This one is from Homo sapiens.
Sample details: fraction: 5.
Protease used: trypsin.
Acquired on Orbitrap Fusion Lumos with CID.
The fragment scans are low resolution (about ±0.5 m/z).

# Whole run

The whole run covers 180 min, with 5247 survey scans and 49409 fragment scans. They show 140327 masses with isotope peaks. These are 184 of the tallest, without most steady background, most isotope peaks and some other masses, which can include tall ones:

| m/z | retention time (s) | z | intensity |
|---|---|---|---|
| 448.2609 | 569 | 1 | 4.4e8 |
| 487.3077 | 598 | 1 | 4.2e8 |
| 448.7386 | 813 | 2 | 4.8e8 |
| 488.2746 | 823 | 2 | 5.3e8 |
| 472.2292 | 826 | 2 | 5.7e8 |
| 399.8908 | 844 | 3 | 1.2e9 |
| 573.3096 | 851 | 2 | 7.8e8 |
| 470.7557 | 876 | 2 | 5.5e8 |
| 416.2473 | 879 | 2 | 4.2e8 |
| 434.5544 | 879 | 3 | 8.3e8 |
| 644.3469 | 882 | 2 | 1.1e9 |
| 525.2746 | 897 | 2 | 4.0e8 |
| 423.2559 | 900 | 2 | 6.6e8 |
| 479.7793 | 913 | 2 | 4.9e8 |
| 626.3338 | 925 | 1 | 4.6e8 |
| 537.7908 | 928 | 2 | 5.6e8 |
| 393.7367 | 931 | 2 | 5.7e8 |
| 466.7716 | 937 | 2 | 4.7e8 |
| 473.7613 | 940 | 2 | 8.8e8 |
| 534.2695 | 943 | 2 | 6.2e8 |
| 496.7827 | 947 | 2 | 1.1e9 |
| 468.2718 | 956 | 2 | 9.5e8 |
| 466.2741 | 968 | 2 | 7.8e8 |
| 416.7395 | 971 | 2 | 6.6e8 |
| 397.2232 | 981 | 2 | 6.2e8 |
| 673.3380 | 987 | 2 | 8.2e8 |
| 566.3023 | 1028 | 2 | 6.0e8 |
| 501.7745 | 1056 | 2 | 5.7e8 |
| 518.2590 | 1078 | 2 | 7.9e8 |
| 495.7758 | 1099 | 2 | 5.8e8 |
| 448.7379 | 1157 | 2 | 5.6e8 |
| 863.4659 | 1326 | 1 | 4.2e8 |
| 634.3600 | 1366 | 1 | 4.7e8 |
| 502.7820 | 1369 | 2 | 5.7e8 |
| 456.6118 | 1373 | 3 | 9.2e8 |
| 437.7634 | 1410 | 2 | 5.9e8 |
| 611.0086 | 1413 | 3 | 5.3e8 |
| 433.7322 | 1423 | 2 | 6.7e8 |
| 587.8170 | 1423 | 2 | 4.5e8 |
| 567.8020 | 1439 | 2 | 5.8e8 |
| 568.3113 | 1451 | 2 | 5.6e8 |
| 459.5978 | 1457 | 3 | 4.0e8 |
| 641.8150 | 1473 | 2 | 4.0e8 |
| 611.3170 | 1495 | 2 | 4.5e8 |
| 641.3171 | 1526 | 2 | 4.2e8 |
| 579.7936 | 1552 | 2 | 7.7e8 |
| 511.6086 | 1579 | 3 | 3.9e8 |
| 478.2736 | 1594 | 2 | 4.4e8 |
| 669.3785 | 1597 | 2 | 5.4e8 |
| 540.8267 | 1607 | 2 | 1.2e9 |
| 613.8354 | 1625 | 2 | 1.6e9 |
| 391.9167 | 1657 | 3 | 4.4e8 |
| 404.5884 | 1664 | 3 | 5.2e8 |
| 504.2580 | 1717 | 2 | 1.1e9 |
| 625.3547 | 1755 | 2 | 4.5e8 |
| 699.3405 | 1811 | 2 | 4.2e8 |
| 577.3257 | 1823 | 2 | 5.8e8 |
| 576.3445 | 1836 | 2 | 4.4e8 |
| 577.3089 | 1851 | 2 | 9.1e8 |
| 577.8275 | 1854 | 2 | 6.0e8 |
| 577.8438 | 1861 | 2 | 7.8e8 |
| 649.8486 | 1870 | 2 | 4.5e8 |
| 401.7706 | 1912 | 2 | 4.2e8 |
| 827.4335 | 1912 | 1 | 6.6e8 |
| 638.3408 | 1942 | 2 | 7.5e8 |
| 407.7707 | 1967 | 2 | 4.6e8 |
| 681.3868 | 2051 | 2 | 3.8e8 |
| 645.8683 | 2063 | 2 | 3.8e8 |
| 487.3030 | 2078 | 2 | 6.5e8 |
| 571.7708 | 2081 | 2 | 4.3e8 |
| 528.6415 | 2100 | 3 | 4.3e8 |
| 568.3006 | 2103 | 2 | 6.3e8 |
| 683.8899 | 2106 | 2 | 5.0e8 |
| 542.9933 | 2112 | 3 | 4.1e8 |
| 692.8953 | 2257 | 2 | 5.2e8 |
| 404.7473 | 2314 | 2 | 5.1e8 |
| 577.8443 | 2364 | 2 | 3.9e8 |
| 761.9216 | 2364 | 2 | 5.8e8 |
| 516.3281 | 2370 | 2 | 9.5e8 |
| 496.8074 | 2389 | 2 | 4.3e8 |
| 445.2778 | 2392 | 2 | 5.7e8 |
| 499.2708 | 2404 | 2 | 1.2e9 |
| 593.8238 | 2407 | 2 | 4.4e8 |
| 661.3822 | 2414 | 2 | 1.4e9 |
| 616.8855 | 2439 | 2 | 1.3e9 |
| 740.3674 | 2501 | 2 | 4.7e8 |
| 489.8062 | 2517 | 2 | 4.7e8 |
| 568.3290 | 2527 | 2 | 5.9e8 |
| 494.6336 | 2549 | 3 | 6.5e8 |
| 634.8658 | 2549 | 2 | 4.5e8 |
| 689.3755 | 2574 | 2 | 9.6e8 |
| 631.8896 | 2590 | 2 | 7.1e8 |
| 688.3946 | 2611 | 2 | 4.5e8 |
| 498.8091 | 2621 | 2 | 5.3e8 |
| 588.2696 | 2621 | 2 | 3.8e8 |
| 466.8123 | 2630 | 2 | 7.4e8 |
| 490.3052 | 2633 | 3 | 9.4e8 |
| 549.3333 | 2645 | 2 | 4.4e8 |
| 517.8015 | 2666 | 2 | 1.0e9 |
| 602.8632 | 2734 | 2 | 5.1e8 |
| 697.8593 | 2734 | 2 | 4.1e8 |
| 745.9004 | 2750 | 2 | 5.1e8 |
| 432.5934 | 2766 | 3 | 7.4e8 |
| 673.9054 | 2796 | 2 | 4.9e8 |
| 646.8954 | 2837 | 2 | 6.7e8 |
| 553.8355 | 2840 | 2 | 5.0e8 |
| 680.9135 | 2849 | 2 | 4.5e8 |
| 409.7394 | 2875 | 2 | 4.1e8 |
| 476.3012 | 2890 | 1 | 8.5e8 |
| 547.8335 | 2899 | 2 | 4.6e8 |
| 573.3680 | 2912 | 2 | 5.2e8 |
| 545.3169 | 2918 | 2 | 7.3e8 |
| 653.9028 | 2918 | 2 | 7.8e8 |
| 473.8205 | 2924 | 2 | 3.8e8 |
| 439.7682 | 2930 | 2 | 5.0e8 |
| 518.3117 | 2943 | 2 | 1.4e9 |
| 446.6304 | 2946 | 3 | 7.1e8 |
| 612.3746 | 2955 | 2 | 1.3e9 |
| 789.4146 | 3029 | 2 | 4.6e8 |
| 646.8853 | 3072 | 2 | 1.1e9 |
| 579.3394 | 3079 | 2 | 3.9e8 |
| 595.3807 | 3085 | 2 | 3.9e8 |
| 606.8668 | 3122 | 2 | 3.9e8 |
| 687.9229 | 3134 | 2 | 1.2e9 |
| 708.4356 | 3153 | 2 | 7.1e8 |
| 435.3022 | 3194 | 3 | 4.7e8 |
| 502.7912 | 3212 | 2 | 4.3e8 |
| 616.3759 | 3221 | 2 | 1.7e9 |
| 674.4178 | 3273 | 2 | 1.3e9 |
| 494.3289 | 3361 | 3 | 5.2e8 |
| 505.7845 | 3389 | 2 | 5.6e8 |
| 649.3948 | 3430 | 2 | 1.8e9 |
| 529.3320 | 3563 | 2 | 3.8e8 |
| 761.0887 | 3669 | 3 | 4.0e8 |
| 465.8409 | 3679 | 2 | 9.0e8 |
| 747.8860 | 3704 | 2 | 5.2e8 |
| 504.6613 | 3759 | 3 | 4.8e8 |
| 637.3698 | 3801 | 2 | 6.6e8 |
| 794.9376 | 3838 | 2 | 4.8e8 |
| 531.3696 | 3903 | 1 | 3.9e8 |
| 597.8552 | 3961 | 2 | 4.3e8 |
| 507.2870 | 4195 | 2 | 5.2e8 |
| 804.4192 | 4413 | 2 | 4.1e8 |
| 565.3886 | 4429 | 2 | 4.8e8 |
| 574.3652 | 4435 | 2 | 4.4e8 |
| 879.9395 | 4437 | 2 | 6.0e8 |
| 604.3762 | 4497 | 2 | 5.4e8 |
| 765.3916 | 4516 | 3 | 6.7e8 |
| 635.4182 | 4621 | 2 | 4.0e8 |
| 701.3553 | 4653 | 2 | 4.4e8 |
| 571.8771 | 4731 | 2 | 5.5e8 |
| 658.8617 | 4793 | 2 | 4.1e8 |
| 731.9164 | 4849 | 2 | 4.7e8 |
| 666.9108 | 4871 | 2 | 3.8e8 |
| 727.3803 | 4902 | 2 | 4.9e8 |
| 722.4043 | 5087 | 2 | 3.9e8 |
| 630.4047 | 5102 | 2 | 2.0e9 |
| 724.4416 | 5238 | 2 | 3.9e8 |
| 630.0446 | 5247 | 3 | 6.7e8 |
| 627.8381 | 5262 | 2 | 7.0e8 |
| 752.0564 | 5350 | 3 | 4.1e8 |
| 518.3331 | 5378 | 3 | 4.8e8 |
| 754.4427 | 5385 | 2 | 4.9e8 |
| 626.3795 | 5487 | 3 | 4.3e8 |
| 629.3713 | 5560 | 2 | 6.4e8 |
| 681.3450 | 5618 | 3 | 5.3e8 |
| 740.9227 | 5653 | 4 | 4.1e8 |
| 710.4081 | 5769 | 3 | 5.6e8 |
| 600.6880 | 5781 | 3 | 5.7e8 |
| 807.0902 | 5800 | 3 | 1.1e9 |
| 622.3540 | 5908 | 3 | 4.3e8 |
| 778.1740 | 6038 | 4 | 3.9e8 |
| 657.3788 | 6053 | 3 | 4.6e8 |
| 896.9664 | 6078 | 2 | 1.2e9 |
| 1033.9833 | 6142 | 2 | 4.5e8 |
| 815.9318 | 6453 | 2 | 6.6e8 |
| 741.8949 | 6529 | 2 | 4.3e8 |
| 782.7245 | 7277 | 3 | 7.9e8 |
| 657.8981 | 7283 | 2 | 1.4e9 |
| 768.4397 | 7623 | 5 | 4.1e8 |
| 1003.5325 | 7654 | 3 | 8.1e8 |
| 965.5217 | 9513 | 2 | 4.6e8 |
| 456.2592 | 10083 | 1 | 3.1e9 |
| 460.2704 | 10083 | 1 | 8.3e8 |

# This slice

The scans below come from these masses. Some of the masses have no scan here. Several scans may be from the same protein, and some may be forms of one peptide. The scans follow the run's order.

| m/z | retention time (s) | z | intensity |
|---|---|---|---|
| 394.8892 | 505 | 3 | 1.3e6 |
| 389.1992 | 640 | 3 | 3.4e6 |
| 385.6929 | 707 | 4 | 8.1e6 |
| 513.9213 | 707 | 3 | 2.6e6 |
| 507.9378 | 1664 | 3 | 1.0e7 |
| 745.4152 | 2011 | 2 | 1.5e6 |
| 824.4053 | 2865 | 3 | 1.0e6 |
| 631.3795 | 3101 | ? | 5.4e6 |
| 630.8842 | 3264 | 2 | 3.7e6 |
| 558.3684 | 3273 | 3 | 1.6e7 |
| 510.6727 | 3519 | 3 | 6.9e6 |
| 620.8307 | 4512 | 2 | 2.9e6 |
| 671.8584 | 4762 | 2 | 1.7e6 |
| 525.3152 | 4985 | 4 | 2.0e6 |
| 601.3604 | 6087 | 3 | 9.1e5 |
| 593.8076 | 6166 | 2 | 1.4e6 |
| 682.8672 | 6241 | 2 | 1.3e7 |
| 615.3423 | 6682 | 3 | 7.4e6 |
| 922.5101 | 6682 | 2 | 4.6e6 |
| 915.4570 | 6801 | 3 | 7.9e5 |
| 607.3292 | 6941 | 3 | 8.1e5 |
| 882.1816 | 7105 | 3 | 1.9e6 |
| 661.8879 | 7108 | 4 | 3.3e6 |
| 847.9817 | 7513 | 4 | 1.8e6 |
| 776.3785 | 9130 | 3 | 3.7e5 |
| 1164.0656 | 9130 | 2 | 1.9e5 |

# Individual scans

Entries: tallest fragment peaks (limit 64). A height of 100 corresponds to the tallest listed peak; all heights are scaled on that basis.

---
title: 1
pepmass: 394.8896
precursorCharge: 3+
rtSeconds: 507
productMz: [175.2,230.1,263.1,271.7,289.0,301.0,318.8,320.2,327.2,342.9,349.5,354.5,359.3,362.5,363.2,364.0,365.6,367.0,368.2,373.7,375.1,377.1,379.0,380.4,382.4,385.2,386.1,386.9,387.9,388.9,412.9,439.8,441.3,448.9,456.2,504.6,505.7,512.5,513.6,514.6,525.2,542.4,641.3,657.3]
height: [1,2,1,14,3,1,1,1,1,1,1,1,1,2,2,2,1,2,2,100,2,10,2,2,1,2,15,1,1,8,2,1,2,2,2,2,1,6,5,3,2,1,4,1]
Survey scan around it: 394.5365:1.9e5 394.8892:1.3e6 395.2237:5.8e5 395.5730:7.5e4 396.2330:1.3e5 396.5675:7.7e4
Explained peaks: 271.7: y5(2+), 448.9: y9(2+), 512.5: b4, 641.3: b5, 504.6: b9(2+), 388.9: parent-H2O(3+)
Candidates, best first:
1) [TMT6plex]-GPGAEGGRPR	0.99

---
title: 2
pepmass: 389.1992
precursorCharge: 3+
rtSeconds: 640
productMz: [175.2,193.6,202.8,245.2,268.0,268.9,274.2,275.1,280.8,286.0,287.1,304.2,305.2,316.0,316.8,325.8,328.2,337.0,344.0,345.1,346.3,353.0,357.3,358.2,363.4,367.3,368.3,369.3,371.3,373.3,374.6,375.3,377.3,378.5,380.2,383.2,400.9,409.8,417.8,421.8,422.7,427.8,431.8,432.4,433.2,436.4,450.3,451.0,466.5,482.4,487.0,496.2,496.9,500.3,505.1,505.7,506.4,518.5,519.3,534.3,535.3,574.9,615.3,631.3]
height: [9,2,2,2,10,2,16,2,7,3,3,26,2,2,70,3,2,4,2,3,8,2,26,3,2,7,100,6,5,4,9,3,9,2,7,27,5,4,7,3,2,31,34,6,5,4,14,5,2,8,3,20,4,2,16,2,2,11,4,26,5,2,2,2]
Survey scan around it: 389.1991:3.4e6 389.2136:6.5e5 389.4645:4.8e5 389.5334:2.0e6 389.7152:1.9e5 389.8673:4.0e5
Explained peaks: 175.2: y1, 304.2: y2, 534.3: y4, 268.0: y4(2+), 316.8: b3(2+), 431.8: b5(2+), 496.2: b6(2+), 383.2: parent-H2O(3+), 535.3: y4 isotope
Candidates, best first:
1) [TMT6plex]-RMDTEER	0.98

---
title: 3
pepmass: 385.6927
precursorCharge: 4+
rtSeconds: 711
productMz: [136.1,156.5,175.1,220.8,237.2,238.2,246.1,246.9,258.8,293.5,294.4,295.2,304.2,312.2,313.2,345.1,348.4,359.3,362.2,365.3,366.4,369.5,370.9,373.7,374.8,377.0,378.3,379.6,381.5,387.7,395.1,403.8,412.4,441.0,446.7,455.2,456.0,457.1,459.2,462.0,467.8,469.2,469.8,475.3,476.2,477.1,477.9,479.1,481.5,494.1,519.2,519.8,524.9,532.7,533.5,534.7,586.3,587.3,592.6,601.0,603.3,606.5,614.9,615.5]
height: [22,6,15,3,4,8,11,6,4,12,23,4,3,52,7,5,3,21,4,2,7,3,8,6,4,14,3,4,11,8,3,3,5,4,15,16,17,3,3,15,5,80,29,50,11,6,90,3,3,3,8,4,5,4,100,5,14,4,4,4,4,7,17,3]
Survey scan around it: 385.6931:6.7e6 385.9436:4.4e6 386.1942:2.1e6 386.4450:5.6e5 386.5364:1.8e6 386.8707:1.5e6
Explained peaks: 175.1: y1, 312.2: y2, 475.3: y3, 359.3: b4(2+), 387.7: b5(2+), 469.2: b6(2+), 533.5: b7(2+), 614.9: b8(2+), 586.3: y4-NH3, 455.2: b2-H2O, 381.5: parent-H2O(4+), 136.1: imm. Y, 476.2: y3 isotope, 587.3: y4-NH3 isotope
Candidates, best first:
1) [TMT6plex]-SRDEGYQYHR	0.99

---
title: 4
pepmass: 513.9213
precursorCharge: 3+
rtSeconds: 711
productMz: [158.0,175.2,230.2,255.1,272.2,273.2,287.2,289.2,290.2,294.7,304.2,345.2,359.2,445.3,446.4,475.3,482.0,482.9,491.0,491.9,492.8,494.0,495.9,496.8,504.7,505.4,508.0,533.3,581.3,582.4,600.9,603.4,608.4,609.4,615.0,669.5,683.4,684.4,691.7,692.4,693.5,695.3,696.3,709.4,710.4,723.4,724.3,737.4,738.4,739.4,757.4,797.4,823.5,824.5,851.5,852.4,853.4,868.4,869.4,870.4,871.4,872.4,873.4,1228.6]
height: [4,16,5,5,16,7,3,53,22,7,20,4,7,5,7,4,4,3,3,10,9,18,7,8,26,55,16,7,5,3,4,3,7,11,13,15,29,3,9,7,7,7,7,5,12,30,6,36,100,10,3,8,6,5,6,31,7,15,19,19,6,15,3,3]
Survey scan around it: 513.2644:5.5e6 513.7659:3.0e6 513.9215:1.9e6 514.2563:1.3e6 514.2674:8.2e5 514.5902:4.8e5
Same neutral mass as scan 3, in a different charge state and at about the same time. The peaks in common include that scan's b4(2+), b7(2+), b8(2+), y1 and y3.
Explained peaks: 175.2: y1, 475.3: y3, 823.5: y6, 294.7: b3(2+), 359.2: b4(2+), 533.3: b7(2+), 1228.6: b8, 615.0: b8(2+), 683.4: b9(2+), 158.0: y1-NH3, 289.2: a1, 445.3: a2, 508.0: parent-H2O(3+)
Candidates, best first:
1) [TMT6plex]-SRDEGYQYHR	0.98

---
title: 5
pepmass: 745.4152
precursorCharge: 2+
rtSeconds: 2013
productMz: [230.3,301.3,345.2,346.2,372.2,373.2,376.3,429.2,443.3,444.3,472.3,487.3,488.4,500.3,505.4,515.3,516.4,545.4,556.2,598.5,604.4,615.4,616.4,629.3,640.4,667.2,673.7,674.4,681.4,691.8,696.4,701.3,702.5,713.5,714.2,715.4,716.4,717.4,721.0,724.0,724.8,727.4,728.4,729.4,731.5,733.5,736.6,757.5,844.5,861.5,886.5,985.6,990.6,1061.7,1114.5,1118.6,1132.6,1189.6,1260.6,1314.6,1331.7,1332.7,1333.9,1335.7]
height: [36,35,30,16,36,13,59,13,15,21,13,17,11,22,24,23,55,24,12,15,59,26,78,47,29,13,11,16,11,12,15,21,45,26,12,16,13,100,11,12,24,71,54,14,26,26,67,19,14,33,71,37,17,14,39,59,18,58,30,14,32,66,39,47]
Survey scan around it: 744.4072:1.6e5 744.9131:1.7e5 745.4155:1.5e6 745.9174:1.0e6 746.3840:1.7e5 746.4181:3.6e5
Explained peaks: 376.3: y1, 505.4: y2, 604.4: y3, 733.5: y4, 861.5: y5, 990.6: y6, 1061.7: y7, 1118.6: y8, 1189.6: y9, 301.3: b1, 372.2: b2, 429.2: b3, 500.3: b4, 629.3: b5, 757.5: b6, 886.5: b7, 985.6: b8, 1114.5: b9, 715.4: y4-H2O, 844.5: y5-NH3, 472.3: a4, 736.6: parent-H2O(2+)
Candidates, best first:
1) [TMT6plex]-AAGAEQEVEK[TMT6plex]	0.99

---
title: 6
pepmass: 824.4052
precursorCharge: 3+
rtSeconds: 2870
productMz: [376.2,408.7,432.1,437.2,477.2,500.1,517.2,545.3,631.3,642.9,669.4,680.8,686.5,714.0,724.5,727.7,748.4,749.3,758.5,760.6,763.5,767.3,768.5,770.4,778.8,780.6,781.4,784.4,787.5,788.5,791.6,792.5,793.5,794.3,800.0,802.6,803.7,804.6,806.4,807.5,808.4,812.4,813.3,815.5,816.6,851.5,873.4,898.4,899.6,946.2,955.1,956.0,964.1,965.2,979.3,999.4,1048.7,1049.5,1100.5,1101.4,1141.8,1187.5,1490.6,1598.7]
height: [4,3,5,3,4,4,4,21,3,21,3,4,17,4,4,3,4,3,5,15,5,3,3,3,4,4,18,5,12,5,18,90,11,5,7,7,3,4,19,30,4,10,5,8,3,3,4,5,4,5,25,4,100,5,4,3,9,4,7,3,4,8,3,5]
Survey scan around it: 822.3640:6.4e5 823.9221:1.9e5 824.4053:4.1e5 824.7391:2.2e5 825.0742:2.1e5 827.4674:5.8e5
Explained peaks: 376.2: y1, 408.7: y5(2+), 873.4: y6, 686.5: y11(2+), 787.5: y13(2+), 851.5: y14(2+), 964.1: y16(2+), 432.1: b4, 545.3: b5, 770.4: b7, 898.4: b8, 999.4: b9, 1100.5: b10, 1598.7: b15, 800.0: b15(2+), 1048.7: b20(2+), 955.1: y16-H2O(2+), 642.9: y10(2+) or b12(2+), 899.6: b8 isotope, 1101.4: b10 isotope
Candidates, best first:
1) NEMGIPQQTTSPENAGPQNTK[TMT6plex]	0.99

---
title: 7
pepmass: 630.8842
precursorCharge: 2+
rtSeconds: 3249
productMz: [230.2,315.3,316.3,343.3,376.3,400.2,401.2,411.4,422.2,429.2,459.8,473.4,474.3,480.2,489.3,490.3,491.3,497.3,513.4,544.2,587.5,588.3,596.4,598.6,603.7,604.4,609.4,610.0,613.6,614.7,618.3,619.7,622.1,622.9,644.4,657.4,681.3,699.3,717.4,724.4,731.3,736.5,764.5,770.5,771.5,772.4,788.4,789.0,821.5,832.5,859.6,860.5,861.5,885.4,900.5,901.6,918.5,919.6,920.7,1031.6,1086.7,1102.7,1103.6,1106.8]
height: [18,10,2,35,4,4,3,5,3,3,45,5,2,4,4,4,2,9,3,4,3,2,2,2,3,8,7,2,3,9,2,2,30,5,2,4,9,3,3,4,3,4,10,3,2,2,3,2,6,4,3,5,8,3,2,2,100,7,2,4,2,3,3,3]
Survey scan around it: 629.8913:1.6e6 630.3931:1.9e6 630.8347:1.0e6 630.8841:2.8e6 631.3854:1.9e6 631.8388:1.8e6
Explained peaks: 400.2: y4, 497.3: y5, 596.4: y6, 724.4: y8, 821.5: y9, 918.5: y10, 459.8: y10(2+), 343.3: b1, 764.5: b6, 861.5: b7, 1086.7: b10, 480.2: y5-NH3, 900.5: y10-H2O, 315.3: a1, 736.5: a6, 622.1: parent-H2O(2+), 919.6: y10 isotope
Candidates, best first:
1) [TMT6plex]-LPPGAVPPGAR	0.85

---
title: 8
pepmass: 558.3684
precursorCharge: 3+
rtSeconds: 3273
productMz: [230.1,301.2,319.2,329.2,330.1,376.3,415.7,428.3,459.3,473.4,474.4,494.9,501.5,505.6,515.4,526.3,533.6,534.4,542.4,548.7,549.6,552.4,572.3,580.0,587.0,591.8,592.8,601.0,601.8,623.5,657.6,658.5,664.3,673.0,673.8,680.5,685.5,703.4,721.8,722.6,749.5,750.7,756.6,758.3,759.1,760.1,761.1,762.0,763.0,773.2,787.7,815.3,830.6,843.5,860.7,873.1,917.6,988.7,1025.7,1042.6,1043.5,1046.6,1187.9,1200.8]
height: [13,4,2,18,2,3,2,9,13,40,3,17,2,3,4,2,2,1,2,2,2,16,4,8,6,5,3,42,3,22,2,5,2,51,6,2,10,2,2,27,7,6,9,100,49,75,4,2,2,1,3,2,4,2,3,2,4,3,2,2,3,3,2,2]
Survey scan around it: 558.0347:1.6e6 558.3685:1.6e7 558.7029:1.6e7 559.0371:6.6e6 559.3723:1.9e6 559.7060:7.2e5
Explained peaks: 376.3: y1, 473.4: y2, 830.6: y3, 917.6: y4, 459.3: y4(2+), 988.7: y5, 494.9: y5(2+), 580.0: y7(2+), 623.5: y8(2+), 673.0: y9(2+), 329.2: b1, 428.3: b2, 515.4: b3, 572.3: b4, 685.5: b5, 756.6: b6, 843.5: b7, 1200.8: b8, 601.0: b8(2+), 542.4: y6-H2O(2+), 301.2: a1, 552.4: parent-H2O(3+), 474.4: y2 isotope
Candidates, best first:
1) [TMT6plex]-VVSGIASK[TMT6plex]PK[TMT6plex]	0.99

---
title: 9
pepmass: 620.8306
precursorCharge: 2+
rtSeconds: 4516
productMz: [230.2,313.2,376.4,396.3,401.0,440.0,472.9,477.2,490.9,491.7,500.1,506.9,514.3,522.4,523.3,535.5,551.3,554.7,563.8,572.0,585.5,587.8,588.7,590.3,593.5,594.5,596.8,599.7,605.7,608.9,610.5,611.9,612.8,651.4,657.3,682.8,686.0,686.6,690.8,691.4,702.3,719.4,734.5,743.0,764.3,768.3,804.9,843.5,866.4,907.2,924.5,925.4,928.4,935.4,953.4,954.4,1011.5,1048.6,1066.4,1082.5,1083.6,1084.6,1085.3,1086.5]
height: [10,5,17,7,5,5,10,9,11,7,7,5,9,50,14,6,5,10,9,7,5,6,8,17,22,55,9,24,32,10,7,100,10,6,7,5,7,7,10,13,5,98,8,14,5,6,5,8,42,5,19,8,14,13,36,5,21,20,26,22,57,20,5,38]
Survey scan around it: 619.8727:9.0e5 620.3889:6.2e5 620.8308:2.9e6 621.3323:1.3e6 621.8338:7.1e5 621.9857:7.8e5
Explained peaks: 522.4: y4, 651.4: y5, 764.3: y6, 924.5: y7, 477.2: b2, 590.3: b3, 719.4: b4, 866.4: b5, 953.4: b6, 1066.4: b7, 935.4: b6-H2O, 1048.6: b7-H2O, 611.9: parent-H2O(2+), 523.3: y4 isotope, 925.4: y7 isotope, 954.4: b6 isotope
Candidates, best first:
1) [TMT6plex]-SC[Carbamidomethyl]LEFSLR	0.99

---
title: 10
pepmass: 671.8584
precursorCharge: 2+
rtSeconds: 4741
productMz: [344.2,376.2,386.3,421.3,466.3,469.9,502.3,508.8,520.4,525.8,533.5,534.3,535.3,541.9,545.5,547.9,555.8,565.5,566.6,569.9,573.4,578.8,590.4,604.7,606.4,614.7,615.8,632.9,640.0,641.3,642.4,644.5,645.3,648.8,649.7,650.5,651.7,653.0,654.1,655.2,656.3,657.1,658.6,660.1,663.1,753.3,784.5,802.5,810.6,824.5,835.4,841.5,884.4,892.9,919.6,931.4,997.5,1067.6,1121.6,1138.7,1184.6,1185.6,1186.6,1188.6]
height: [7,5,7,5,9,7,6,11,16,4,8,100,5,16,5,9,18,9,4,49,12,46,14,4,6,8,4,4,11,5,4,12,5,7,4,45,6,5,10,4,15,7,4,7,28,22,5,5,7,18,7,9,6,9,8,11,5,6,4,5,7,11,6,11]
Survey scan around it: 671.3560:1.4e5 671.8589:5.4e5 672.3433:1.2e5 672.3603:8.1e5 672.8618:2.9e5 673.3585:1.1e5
Explained peaks: 502.3: y4, 656.3: y6, 753.3: y7, 386.3: b1, 533.5: b2, 590.4: b3, 784.5: b5, 841.5: b6, 1067.6: b8, 534.3: b8(2+), 1138.7: b9, 569.9: b9(2+), 573.4: b3-NH3, 824.5: b6-NH3, 1121.6: b9-NH3, 663.1: parent-H2O(2+)
Candidates, best first:
1) [TMT6plex]-RFGPPGPEAW	0.99

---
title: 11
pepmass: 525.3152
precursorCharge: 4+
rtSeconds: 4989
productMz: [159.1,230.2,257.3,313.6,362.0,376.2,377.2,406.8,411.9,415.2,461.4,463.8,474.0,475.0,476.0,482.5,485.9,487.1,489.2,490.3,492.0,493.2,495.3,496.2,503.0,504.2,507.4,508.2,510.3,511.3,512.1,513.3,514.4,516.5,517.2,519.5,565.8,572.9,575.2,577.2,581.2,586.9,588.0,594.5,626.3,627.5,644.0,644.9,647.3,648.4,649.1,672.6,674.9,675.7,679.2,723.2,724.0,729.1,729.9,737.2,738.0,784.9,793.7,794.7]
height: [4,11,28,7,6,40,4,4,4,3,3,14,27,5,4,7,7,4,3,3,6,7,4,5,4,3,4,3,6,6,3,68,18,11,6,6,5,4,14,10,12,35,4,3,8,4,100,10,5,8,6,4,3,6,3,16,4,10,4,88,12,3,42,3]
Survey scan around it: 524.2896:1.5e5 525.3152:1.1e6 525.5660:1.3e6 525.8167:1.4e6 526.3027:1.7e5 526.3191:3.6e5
Explained peaks: 376.2: y1, 513.3: y2, 257.3: y2(2+), 463.8: y5(2+), 577.2: y7(2+), 674.9: y9(2+), 474.0: b4(2+), 586.9: b6(2+), 644.0: b7(2+), 737.2: b8(2+), 793.7: b9(2+), 575.2: b10(3+), 626.3: y3 or y8(2+), 159.1: imm. W, 377.2: y1 isotope, 514.4: y2 isotope
Candidates, best first:
1) [TMT6plex]-K[TMT6plex]YPVPENWLHK[TMT6plex]	0.99

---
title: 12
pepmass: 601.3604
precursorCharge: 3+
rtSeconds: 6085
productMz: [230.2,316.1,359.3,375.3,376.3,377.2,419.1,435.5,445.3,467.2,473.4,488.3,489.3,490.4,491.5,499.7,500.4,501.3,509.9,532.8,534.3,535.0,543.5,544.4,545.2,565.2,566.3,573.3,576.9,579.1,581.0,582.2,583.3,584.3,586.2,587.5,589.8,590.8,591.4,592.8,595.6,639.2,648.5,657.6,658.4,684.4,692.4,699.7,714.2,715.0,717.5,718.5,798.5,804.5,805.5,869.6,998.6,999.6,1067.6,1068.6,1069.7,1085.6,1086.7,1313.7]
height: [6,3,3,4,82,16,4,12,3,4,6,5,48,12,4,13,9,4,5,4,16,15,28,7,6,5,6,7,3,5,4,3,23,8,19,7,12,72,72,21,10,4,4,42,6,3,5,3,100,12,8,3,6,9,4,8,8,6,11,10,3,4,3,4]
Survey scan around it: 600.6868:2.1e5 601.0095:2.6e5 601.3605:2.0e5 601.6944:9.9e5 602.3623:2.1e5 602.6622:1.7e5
Explained peaks: 376.3: y1, 489.3: y2, 717.5: y4, 804.5: y5, 467.2: y6(2+), 684.4: b4, 798.5: b5, 869.6: b6, 435.5: b6(2+), 998.6: b7, 499.7: b7(2+), 1085.6: b8, 543.5: b8(2+), 1313.7: b10, 657.6: b10(2+), 714.2: b11(2+), 587.5: y3-NH3, 1067.6: b8-H2O, 534.3: b8-H2O(2+), 590.8: b9-H2O(2+), 648.5: b10-H2O(2+), 595.6: parent-H2O(3+), 377.2: y1 isotope, 490.4: y2 isotope, 718.5: y4 isotope, 805.5: y5 isotope, 999.6: b7 isotope, 1086.7: b8 isotope
Candidates, best first:
1) [TMT6plex]-IVIENAESIDLK[TMT6plex]	0.99

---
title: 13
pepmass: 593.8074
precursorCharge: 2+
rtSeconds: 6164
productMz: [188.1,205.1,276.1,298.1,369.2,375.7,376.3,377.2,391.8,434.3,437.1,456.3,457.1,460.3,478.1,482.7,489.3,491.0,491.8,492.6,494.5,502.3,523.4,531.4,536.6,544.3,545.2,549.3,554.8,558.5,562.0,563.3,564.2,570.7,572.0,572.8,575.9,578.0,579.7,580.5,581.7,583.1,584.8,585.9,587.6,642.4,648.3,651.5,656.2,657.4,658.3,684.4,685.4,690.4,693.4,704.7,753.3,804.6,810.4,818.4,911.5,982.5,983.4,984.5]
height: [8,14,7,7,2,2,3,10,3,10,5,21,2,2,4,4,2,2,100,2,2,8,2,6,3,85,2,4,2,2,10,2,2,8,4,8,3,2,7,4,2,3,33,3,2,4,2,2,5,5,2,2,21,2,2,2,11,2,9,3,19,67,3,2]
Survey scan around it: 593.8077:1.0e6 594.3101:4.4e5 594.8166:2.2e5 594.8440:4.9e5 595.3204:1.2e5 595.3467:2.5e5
Compared with scan 10, the neutral mass is about 156.10 Da lighter. Recurring here: scan 10's y4, y6 and y7. Moved by the same mass: that scan's b2 to 377.2 (b1 here), b3 to 434.3 (b2 here), b6 to 685.4 (b5 here), b8 to 911.5 (b7 here), b9 to 982.5 (b8 here).
Explained peaks: 205.1: y1, 276.1: y2, 502.3: y4, 656.2: y6, 753.3: y7, 810.4: y8, 377.2: b1, 434.3: b2, 531.4: b3, 685.4: b5, 911.5: b7, 982.5: b8, 657.4: a5, 584.8: parent-H2O(2+), 983.4: b8 isotope
Candidates, best first:
1) [TMT6plex]-FGPPGPEAW	0.99

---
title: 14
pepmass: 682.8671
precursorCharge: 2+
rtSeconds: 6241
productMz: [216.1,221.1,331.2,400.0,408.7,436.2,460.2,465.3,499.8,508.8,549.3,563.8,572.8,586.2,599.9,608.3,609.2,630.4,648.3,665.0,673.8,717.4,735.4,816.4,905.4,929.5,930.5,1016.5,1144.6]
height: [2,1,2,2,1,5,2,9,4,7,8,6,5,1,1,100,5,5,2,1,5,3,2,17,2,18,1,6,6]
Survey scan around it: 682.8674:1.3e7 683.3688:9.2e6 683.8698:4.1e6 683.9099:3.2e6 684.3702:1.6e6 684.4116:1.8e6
Explained peaks: 221.1: y2, 436.2: y4, 549.3: y5, 648.3: y6, 735.4: y7, 460.2: b2, 630.4: b4, 816.4: b6, 929.5: b7, 1144.6: b9, 673.8: parent-H2O(2+), 930.5: b7 isotope
Candidates, best first:
1) [TMT6plex]-TEGLSVLSQAM	0.99

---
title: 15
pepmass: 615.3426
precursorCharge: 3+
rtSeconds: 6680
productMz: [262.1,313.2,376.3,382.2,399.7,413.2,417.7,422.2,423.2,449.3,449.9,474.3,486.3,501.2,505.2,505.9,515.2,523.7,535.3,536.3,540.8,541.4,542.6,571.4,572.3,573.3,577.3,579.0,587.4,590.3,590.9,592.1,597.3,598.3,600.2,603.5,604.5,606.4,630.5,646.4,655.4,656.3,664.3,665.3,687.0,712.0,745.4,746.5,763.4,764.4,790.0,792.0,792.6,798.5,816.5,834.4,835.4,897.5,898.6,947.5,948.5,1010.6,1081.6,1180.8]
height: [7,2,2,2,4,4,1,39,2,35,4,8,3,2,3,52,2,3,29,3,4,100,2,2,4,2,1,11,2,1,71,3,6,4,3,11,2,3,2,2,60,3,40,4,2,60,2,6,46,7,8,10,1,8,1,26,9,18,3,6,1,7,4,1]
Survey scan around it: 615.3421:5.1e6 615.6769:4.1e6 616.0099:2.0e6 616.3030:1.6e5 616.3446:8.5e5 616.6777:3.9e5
Explained peaks: 262.1: y2, 422.2: y3, 535.3: y4, 664.3: y5, 763.4: y6, 382.2: y6(2+), 834.4: y7, 947.5: y8, 474.3: y8(2+), 798.5: b6, 897.5: b7, 449.3: b7(2+), 1010.6: b8, 505.9: b8(2+), 1081.6: b9, 541.4: b9(2+), 1180.8: b10, 590.9: b10(2+), 655.4: b11(2+), 712.0: b12(2+), 792.0: b13(2+), 423.2: y3 isotope, 536.3: y4 isotope, 665.3: y5 isotope, 764.4: y6 isotope, 835.4: y7 isotope, 898.6: b7 isotope, 948.5: y8 isotope
Candidates, best first:
1) [TMT6plex]-ELTGPAVLAVELC[Carbamidomethyl]SR	0.99

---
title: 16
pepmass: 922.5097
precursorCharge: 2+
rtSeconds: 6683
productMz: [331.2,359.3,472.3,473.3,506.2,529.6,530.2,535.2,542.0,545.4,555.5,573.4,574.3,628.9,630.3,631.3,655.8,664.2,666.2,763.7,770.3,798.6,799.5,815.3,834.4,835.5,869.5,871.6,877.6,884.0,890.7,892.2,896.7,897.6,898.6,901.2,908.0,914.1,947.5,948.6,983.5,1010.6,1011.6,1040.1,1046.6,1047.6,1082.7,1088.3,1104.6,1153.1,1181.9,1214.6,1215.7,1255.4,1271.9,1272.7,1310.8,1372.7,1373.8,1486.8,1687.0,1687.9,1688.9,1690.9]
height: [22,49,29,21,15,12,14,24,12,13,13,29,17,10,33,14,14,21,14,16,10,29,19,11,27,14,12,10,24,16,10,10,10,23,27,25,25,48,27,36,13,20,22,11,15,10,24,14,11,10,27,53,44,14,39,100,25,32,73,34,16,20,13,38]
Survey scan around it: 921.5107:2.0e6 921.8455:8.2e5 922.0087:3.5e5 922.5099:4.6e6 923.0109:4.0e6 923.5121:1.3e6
Same neutral mass as scan 15, at another charge and at about the same time. Recurring here: that scan's b6, b7, b8, y4, y5, y7 and y8.
Explained peaks: 535.2: y4, 664.2: y5, 834.4: y7, 947.5: y8, 1046.6: y9, 1214.6: y11, 1271.9: y12, 1372.7: y13, 359.3: b1, 472.3: b2, 573.4: b3, 630.3: b4, 798.6: b6, 897.6: b7, 1010.6: b8, 331.2: a1, 545.4: a3, 770.3: a6, 631.3: b4 isotope, 835.5: y7 isotope, 1047.6: y9 isotope, 1215.7: y11 isotope
Candidates, best first:
1) [TMT6plex]-ELTGPAVLAVELC[Carbamidomethyl]SR	0.99

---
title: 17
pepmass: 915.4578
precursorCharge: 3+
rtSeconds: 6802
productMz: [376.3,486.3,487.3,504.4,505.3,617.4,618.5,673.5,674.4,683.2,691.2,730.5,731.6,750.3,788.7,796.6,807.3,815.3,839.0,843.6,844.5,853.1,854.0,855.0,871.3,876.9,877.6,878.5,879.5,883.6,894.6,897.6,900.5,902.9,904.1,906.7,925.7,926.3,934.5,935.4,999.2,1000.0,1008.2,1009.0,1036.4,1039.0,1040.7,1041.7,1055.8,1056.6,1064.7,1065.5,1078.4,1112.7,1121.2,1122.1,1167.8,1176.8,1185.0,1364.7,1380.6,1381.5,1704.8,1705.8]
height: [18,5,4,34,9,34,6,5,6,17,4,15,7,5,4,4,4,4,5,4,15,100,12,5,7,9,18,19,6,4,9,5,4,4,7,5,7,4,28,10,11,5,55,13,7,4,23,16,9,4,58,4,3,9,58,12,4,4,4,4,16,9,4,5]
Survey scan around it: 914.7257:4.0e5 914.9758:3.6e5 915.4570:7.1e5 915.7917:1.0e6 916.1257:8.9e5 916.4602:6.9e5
Explained peaks: 376.3: y1, 504.4: y2, 617.4: y3, 730.5: y4, 877.6: y5, 1040.7: y6, 1364.7: y9, 683.2: y9(2+), 750.3: b5, 807.3: b6, 878.5: b7, 1036.4: b9, 1380.6: b12, 1704.8: b15, 853.1: b15(2+), 1008.2: b17(2+), 1064.7: b18(2+), 1121.2: b19(2+), 1185.0: b20(2+), 486.3: y2-H2O, 934.5: b16(2+) or y14(2+), 618.5: y3 isotope, 879.5: b7 isotope, 1041.7: y6 isotope, 1381.5: b12 isotope, 1705.8: b15 isotope
Candidates, best first:
1) [TMT6plex]-DC[Carbamidomethyl]GSTGAGTDNDPNIYFLIQK[TMT6plex]	0.99

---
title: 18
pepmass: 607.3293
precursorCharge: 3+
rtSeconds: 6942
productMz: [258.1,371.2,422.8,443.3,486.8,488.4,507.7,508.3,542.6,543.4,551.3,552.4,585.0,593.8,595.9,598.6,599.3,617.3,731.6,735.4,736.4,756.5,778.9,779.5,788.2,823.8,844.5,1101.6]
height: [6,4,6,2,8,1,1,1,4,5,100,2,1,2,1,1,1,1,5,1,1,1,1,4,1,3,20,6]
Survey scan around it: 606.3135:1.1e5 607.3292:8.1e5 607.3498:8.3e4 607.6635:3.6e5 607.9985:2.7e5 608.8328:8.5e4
Explained peaks: 543.4: b3, 542.6: b8(2+), 823.8: b13(2+)
Candidates, best first:
1) [TMT6plex]-EAINVEQAFQ[Deamidated]TIAR	0.45
2) [TMT6plex]-EAINVEQ[Deamidated]AFQTIAR	0.30
3) [TMT6plex]-EAIN[Deamidated]VEQAFQTIAR	0.05
Same sequence; the site is what is uncertain.

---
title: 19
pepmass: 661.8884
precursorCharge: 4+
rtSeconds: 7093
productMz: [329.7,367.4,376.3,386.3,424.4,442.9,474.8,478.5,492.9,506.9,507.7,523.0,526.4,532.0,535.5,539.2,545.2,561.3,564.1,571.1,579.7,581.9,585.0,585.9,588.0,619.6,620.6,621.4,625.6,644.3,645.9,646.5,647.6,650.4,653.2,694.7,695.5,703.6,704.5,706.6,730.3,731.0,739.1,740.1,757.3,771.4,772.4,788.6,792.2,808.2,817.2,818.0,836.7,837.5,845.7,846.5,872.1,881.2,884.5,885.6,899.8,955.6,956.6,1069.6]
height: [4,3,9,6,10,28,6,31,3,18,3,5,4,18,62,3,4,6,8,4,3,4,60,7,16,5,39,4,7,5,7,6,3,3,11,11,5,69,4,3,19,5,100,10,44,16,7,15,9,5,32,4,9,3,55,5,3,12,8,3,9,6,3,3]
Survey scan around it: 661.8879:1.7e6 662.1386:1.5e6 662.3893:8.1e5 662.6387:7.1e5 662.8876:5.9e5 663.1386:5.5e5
Explained peaks: 376.3: y1, 424.4: y3(2+), 532.0: y5(2+), 703.6: y8(2+), 739.1: y9(2+), 788.6: y10(2+), 817.2: y11(2+), 845.7: y12(2+), 564.1: y12(3+), 881.2: y13(2+), 588.0: y13(3+), 561.3: b3, 771.4: b5, 884.5: b6, 442.9: b6(2+), 955.6: b7, 478.5: b7(2+), 506.9: b8(2+), 1069.6: b9, 535.5: b9(2+), 585.0: b10(2+), 620.6: b11(2+), 792.2: b14(2+), 899.8: b16(2+), 836.7: y12-H2O(2+), 772.4: b5 isotope, 885.6: b6 isotope
Candidates, best first:
1) [TMT6plex]-MSLPLLAGGVADDINTNK[TMT6plex]K[TMT6plex]	0.99

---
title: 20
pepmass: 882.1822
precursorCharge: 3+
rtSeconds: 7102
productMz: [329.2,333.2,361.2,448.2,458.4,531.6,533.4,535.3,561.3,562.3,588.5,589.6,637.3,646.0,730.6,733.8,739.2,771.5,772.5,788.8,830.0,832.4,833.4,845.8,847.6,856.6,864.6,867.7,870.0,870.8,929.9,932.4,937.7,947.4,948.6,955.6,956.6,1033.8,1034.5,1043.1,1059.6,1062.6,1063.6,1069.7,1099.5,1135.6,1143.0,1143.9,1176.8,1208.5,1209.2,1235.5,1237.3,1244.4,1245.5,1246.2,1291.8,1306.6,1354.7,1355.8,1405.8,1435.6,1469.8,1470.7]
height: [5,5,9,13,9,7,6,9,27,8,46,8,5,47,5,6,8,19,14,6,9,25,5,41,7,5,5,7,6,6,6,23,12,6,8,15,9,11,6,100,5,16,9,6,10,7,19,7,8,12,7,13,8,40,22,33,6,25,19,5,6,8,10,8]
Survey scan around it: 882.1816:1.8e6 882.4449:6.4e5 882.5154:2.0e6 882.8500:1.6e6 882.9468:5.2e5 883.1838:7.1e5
Same neutral mass as scan 19, at another charge and at about the same time. The peaks in common include that scan's b3, b5, b7, b9, b9(2+), y9(2+) and y12(2+).
Explained peaks: 847.6: y3, 948.6: y4, 1062.6: y5, 588.5: y6(2+), 646.0: y7(2+), 1405.8: y8, 739.2: y9(2+), 845.8: y12(2+), 937.7: y14(2+), 1043.1: y16(2+), 1099.5: y17(2+), 1143.0: y18(2+), 361.2: b1, 448.2: b2, 561.3: b3, 771.5: b5, 955.6: b7, 1069.7: b9, 535.3: b9(2+), 1354.7: b12, 1469.8: b13, 1135.6: b18(2+), 1033.8: y16-H2O(2+), 333.2: a1, 533.4: a3, 856.6: a6, 562.3: b3 isotope, 1063.6: y5 isotope, 1355.8: b12 isotope, 1470.7: b13 isotope
Candidates, best first:
1) [TMT6plex]-MSLPLLAGGVADDINTNK[TMT6plex]K[TMT6plex]	0.99

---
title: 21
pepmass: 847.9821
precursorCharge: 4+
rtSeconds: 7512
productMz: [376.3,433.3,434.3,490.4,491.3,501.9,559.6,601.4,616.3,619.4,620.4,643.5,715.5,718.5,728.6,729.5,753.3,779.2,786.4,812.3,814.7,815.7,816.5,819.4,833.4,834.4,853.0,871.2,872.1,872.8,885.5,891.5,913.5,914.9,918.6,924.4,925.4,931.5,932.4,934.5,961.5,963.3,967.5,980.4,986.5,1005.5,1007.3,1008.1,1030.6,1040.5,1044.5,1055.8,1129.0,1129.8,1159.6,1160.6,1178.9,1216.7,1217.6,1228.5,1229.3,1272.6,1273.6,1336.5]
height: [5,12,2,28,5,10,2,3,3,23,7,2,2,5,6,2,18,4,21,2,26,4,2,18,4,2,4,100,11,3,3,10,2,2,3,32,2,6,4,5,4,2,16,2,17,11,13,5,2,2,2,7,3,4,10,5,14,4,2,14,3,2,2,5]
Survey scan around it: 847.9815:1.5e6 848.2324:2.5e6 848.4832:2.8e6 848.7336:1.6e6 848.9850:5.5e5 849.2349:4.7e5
Explained peaks: 376.3: y1, 433.3: y2, 490.4: y3, 619.4: y4, 718.5: y5, 833.4: y6, 934.5: y7, 967.5: y17(2+), 501.9: b5(2+), 643.5: b7(2+), 728.6: b9(2+), 814.7: b11(2+), 871.2: b12(2+), 1055.8: b16(2+), 1178.9: b18(2+), 1228.5: b19(2+), 1336.5: b21(2+), 924.4: b22(3+), 601.4: y4-H2O, 434.3: y2 isotope, 491.3: y3 isotope, 620.4: y4 isotope, 834.4: y6 isotope
Candidates, best first:
1) [TMT6plex]-SQLSK[TMT6plex]PWGITALPSGQFVVTDVEGGK[TMT6plex]	0.99

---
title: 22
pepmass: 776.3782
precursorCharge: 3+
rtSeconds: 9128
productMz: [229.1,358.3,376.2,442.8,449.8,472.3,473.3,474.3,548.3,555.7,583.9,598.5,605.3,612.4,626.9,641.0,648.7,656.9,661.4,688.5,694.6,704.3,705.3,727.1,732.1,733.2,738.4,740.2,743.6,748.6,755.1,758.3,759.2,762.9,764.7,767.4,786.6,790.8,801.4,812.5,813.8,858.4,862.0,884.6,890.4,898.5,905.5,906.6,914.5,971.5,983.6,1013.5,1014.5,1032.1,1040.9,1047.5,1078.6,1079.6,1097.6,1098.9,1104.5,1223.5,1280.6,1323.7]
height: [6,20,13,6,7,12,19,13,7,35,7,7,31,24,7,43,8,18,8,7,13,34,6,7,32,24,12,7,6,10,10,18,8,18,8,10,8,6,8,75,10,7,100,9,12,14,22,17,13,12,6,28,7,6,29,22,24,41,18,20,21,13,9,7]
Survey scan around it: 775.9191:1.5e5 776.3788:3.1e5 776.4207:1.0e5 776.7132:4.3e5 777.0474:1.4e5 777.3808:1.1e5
Explained peaks: 548.3: y5, 605.3: y6, 704.3: y7, 1047.5: y10, 1104.5: y11, 358.3: b1, 738.4: b4, 898.5: b5, 449.8: b5(2+), 1013.5: b6, 555.7: b7(2+), 1223.5: b8, 612.4: b8(2+), 1280.6: b9, 641.0: b9(2+), 762.9: b11(2+), 812.5: b12(2+), 862.0: b13(2+), 890.4: b14(2+), 983.6: b16(2+), 1040.9: b17(2+), 1097.6: b18(2+), 229.1: y2-H2O, 473.3: y4-H2O, 1032.1: b17-H2O(2+), 705.3: y7 isotope, 1014.5: b6 isotope
Candidates, best first:
1) [TMT6plex]-QPPWC[Carbamidomethyl]DPLGPFVVGGEDLD	0.99

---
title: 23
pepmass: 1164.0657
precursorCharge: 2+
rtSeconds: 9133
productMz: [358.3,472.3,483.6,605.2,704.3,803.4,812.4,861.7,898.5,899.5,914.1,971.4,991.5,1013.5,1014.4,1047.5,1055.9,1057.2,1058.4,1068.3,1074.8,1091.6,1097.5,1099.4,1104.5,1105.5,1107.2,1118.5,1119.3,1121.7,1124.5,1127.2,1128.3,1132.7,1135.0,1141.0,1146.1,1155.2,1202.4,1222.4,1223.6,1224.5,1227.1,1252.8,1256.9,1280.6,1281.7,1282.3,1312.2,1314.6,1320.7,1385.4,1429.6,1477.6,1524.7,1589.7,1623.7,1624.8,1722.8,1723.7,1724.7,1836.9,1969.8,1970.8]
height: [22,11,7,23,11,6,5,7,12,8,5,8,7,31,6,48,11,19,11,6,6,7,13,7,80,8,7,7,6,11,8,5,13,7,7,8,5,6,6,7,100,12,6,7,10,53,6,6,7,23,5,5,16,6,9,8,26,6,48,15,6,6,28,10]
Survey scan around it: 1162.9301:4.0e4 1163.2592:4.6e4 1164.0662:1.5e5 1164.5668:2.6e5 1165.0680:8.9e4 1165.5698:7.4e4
Same neutral mass as scan 22, at another charge and at about the same time. The peaks in common include scan 22's b5, b6, b8, b9, y6, y7, y10 and y11.
Explained peaks: 605.2: y6, 704.3: y7, 803.4: y8, 1047.5: y10, 1104.5: y11, 1314.6: y13, 1429.6: y14, 1589.7: y15, 1969.8: y18, 358.3: b1, 898.5: b5, 1013.5: b6, 1223.6: b8, 1280.6: b9, 1524.7: b11, 1623.7: b12, 1722.8: b13, 1836.9: b15, 1155.2: parent-H2O(2+), 899.5: b5 isotope, 1014.4: b6 isotope, 1105.5: y11 isotope, 1224.5: b8 isotope, 1281.7: b9 isotope, 1624.8: b12 isotope, 1723.7: b13 isotope, 1970.8: y18 isotope
Candidates, best first:
1) [TMT6plex]-QPPWC[Carbamidomethyl]DPLGPFVVGGEDLD	0.99

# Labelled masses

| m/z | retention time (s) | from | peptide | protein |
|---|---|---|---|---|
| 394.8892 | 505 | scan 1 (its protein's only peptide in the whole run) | [TMT6plex]-GPGAEGGRPR | TSR3 (rests on one peptide) |
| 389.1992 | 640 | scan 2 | [TMT6plex]-RMDTEER | OTUD4 |
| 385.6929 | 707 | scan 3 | [TMT6plex]-SRDEGYQYHR | OTUD4 |
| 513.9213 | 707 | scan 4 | [TMT6plex]-SRDEGYQYHR | OTUD4 |
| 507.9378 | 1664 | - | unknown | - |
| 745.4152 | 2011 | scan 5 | [TMT6plex]-AAGAEQEVEK[TMT6plex] | FEN1 |
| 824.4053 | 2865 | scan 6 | NEMGIPQQTTSPENAGPQNTK[TMT6plex] | DLGAP5 |
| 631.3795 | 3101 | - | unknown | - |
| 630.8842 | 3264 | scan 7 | [TMT6plex]-LPPGAVPPGAR | PSMF1 |
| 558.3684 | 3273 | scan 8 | [TMT6plex]-VVSGIASK[TMT6plex]PK[TMT6plex] | DLGAP5 |
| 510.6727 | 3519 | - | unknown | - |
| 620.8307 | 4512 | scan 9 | [TMT6plex]-SC[Carbamidomethyl]LEFSLR | MAEA |
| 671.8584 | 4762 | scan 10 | [TMT6plex]-RFGPPGPEAW | POLD1 |
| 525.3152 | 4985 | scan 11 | [TMT6plex]-K[TMT6plex]YPVPENWLHK[TMT6plex] | FEN1 |
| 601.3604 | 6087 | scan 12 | [TMT6plex]-IVIENAESIDLK[TMT6plex] | RALGAPA1 |
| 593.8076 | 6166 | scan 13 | [TMT6plex]-FGPPGPEAW | POLD1 |
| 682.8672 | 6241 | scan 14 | [TMT6plex]-TEGLSVLSQAM | EIF2S1 |
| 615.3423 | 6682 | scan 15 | [TMT6plex]-ELTGPAVLAVELC[Carbamidomethyl]SR | POLD1 |
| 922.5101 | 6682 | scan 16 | [TMT6plex]-ELTGPAVLAVELC[Carbamidomethyl]SR | POLD1 |
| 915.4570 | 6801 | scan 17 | [TMT6plex]-DC[Carbamidomethyl]GSTGAGTDNDPNIYFLIQK[TMT6plex] | BEND3 |
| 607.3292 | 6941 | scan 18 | [TMT6plex]-EAINVEQAFQ[Deamidated]TIAR (only a guess) | RAB7A, if the peptide is right |
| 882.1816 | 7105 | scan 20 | [TMT6plex]-MSLPLLAGGVADDINTNK[TMT6plex]K[TMT6plex] | DLGAP5 |
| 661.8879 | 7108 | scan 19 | [TMT6plex]-MSLPLLAGGVADDINTNK[TMT6plex]K[TMT6plex] | DLGAP5 |
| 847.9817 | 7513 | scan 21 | [TMT6plex]-SQLSK[TMT6plex]PWGITALPSGQFVVTDVEGGK[TMT6plex] | TRIM32 |
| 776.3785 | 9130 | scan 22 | [TMT6plex]-QPPWC[Carbamidomethyl]DPLGPFVVGGEDLD | PSMF1 |
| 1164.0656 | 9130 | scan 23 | [TMT6plex]-QPPWC[Carbamidomethyl]DPLGPFVVGGEDLD | PSMF1 |

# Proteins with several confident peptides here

- Scans 2, 3 and 4: 2 peptides of OTU domain-containing protein 4 (OTUD4, Q01804). These scans cover residues 506-512 and 1080-1089 of its 1114 residues.
- Scans 5 and 11: 2 peptides of Flap endonuclease 1 (FEN1, P39748). These scans cover residues 116-125 and 267-277 of its 380 residues.
- Scans 6, 8, 19 and 20: 3 peptides of Disks large-associated protein 5 (DLGAP5, Q15398). These scans cover residues 554-563, 652-672 and 724-742 of its 846 residues.
- Scans 7, 22 and 23: 2 peptides of Proteasome inhibitor PI31 subunit (PSMF1, Q92530). These scans cover residues 181-199 and 232-242 of its 271 residues.
- Scans 10, 13, 15 and 16: 3 peptides of DNA polymerase delta catalytic subunit (POLD1, P28340). These scans cover residues 181-195 and 1098-1107 of its 1107 residues.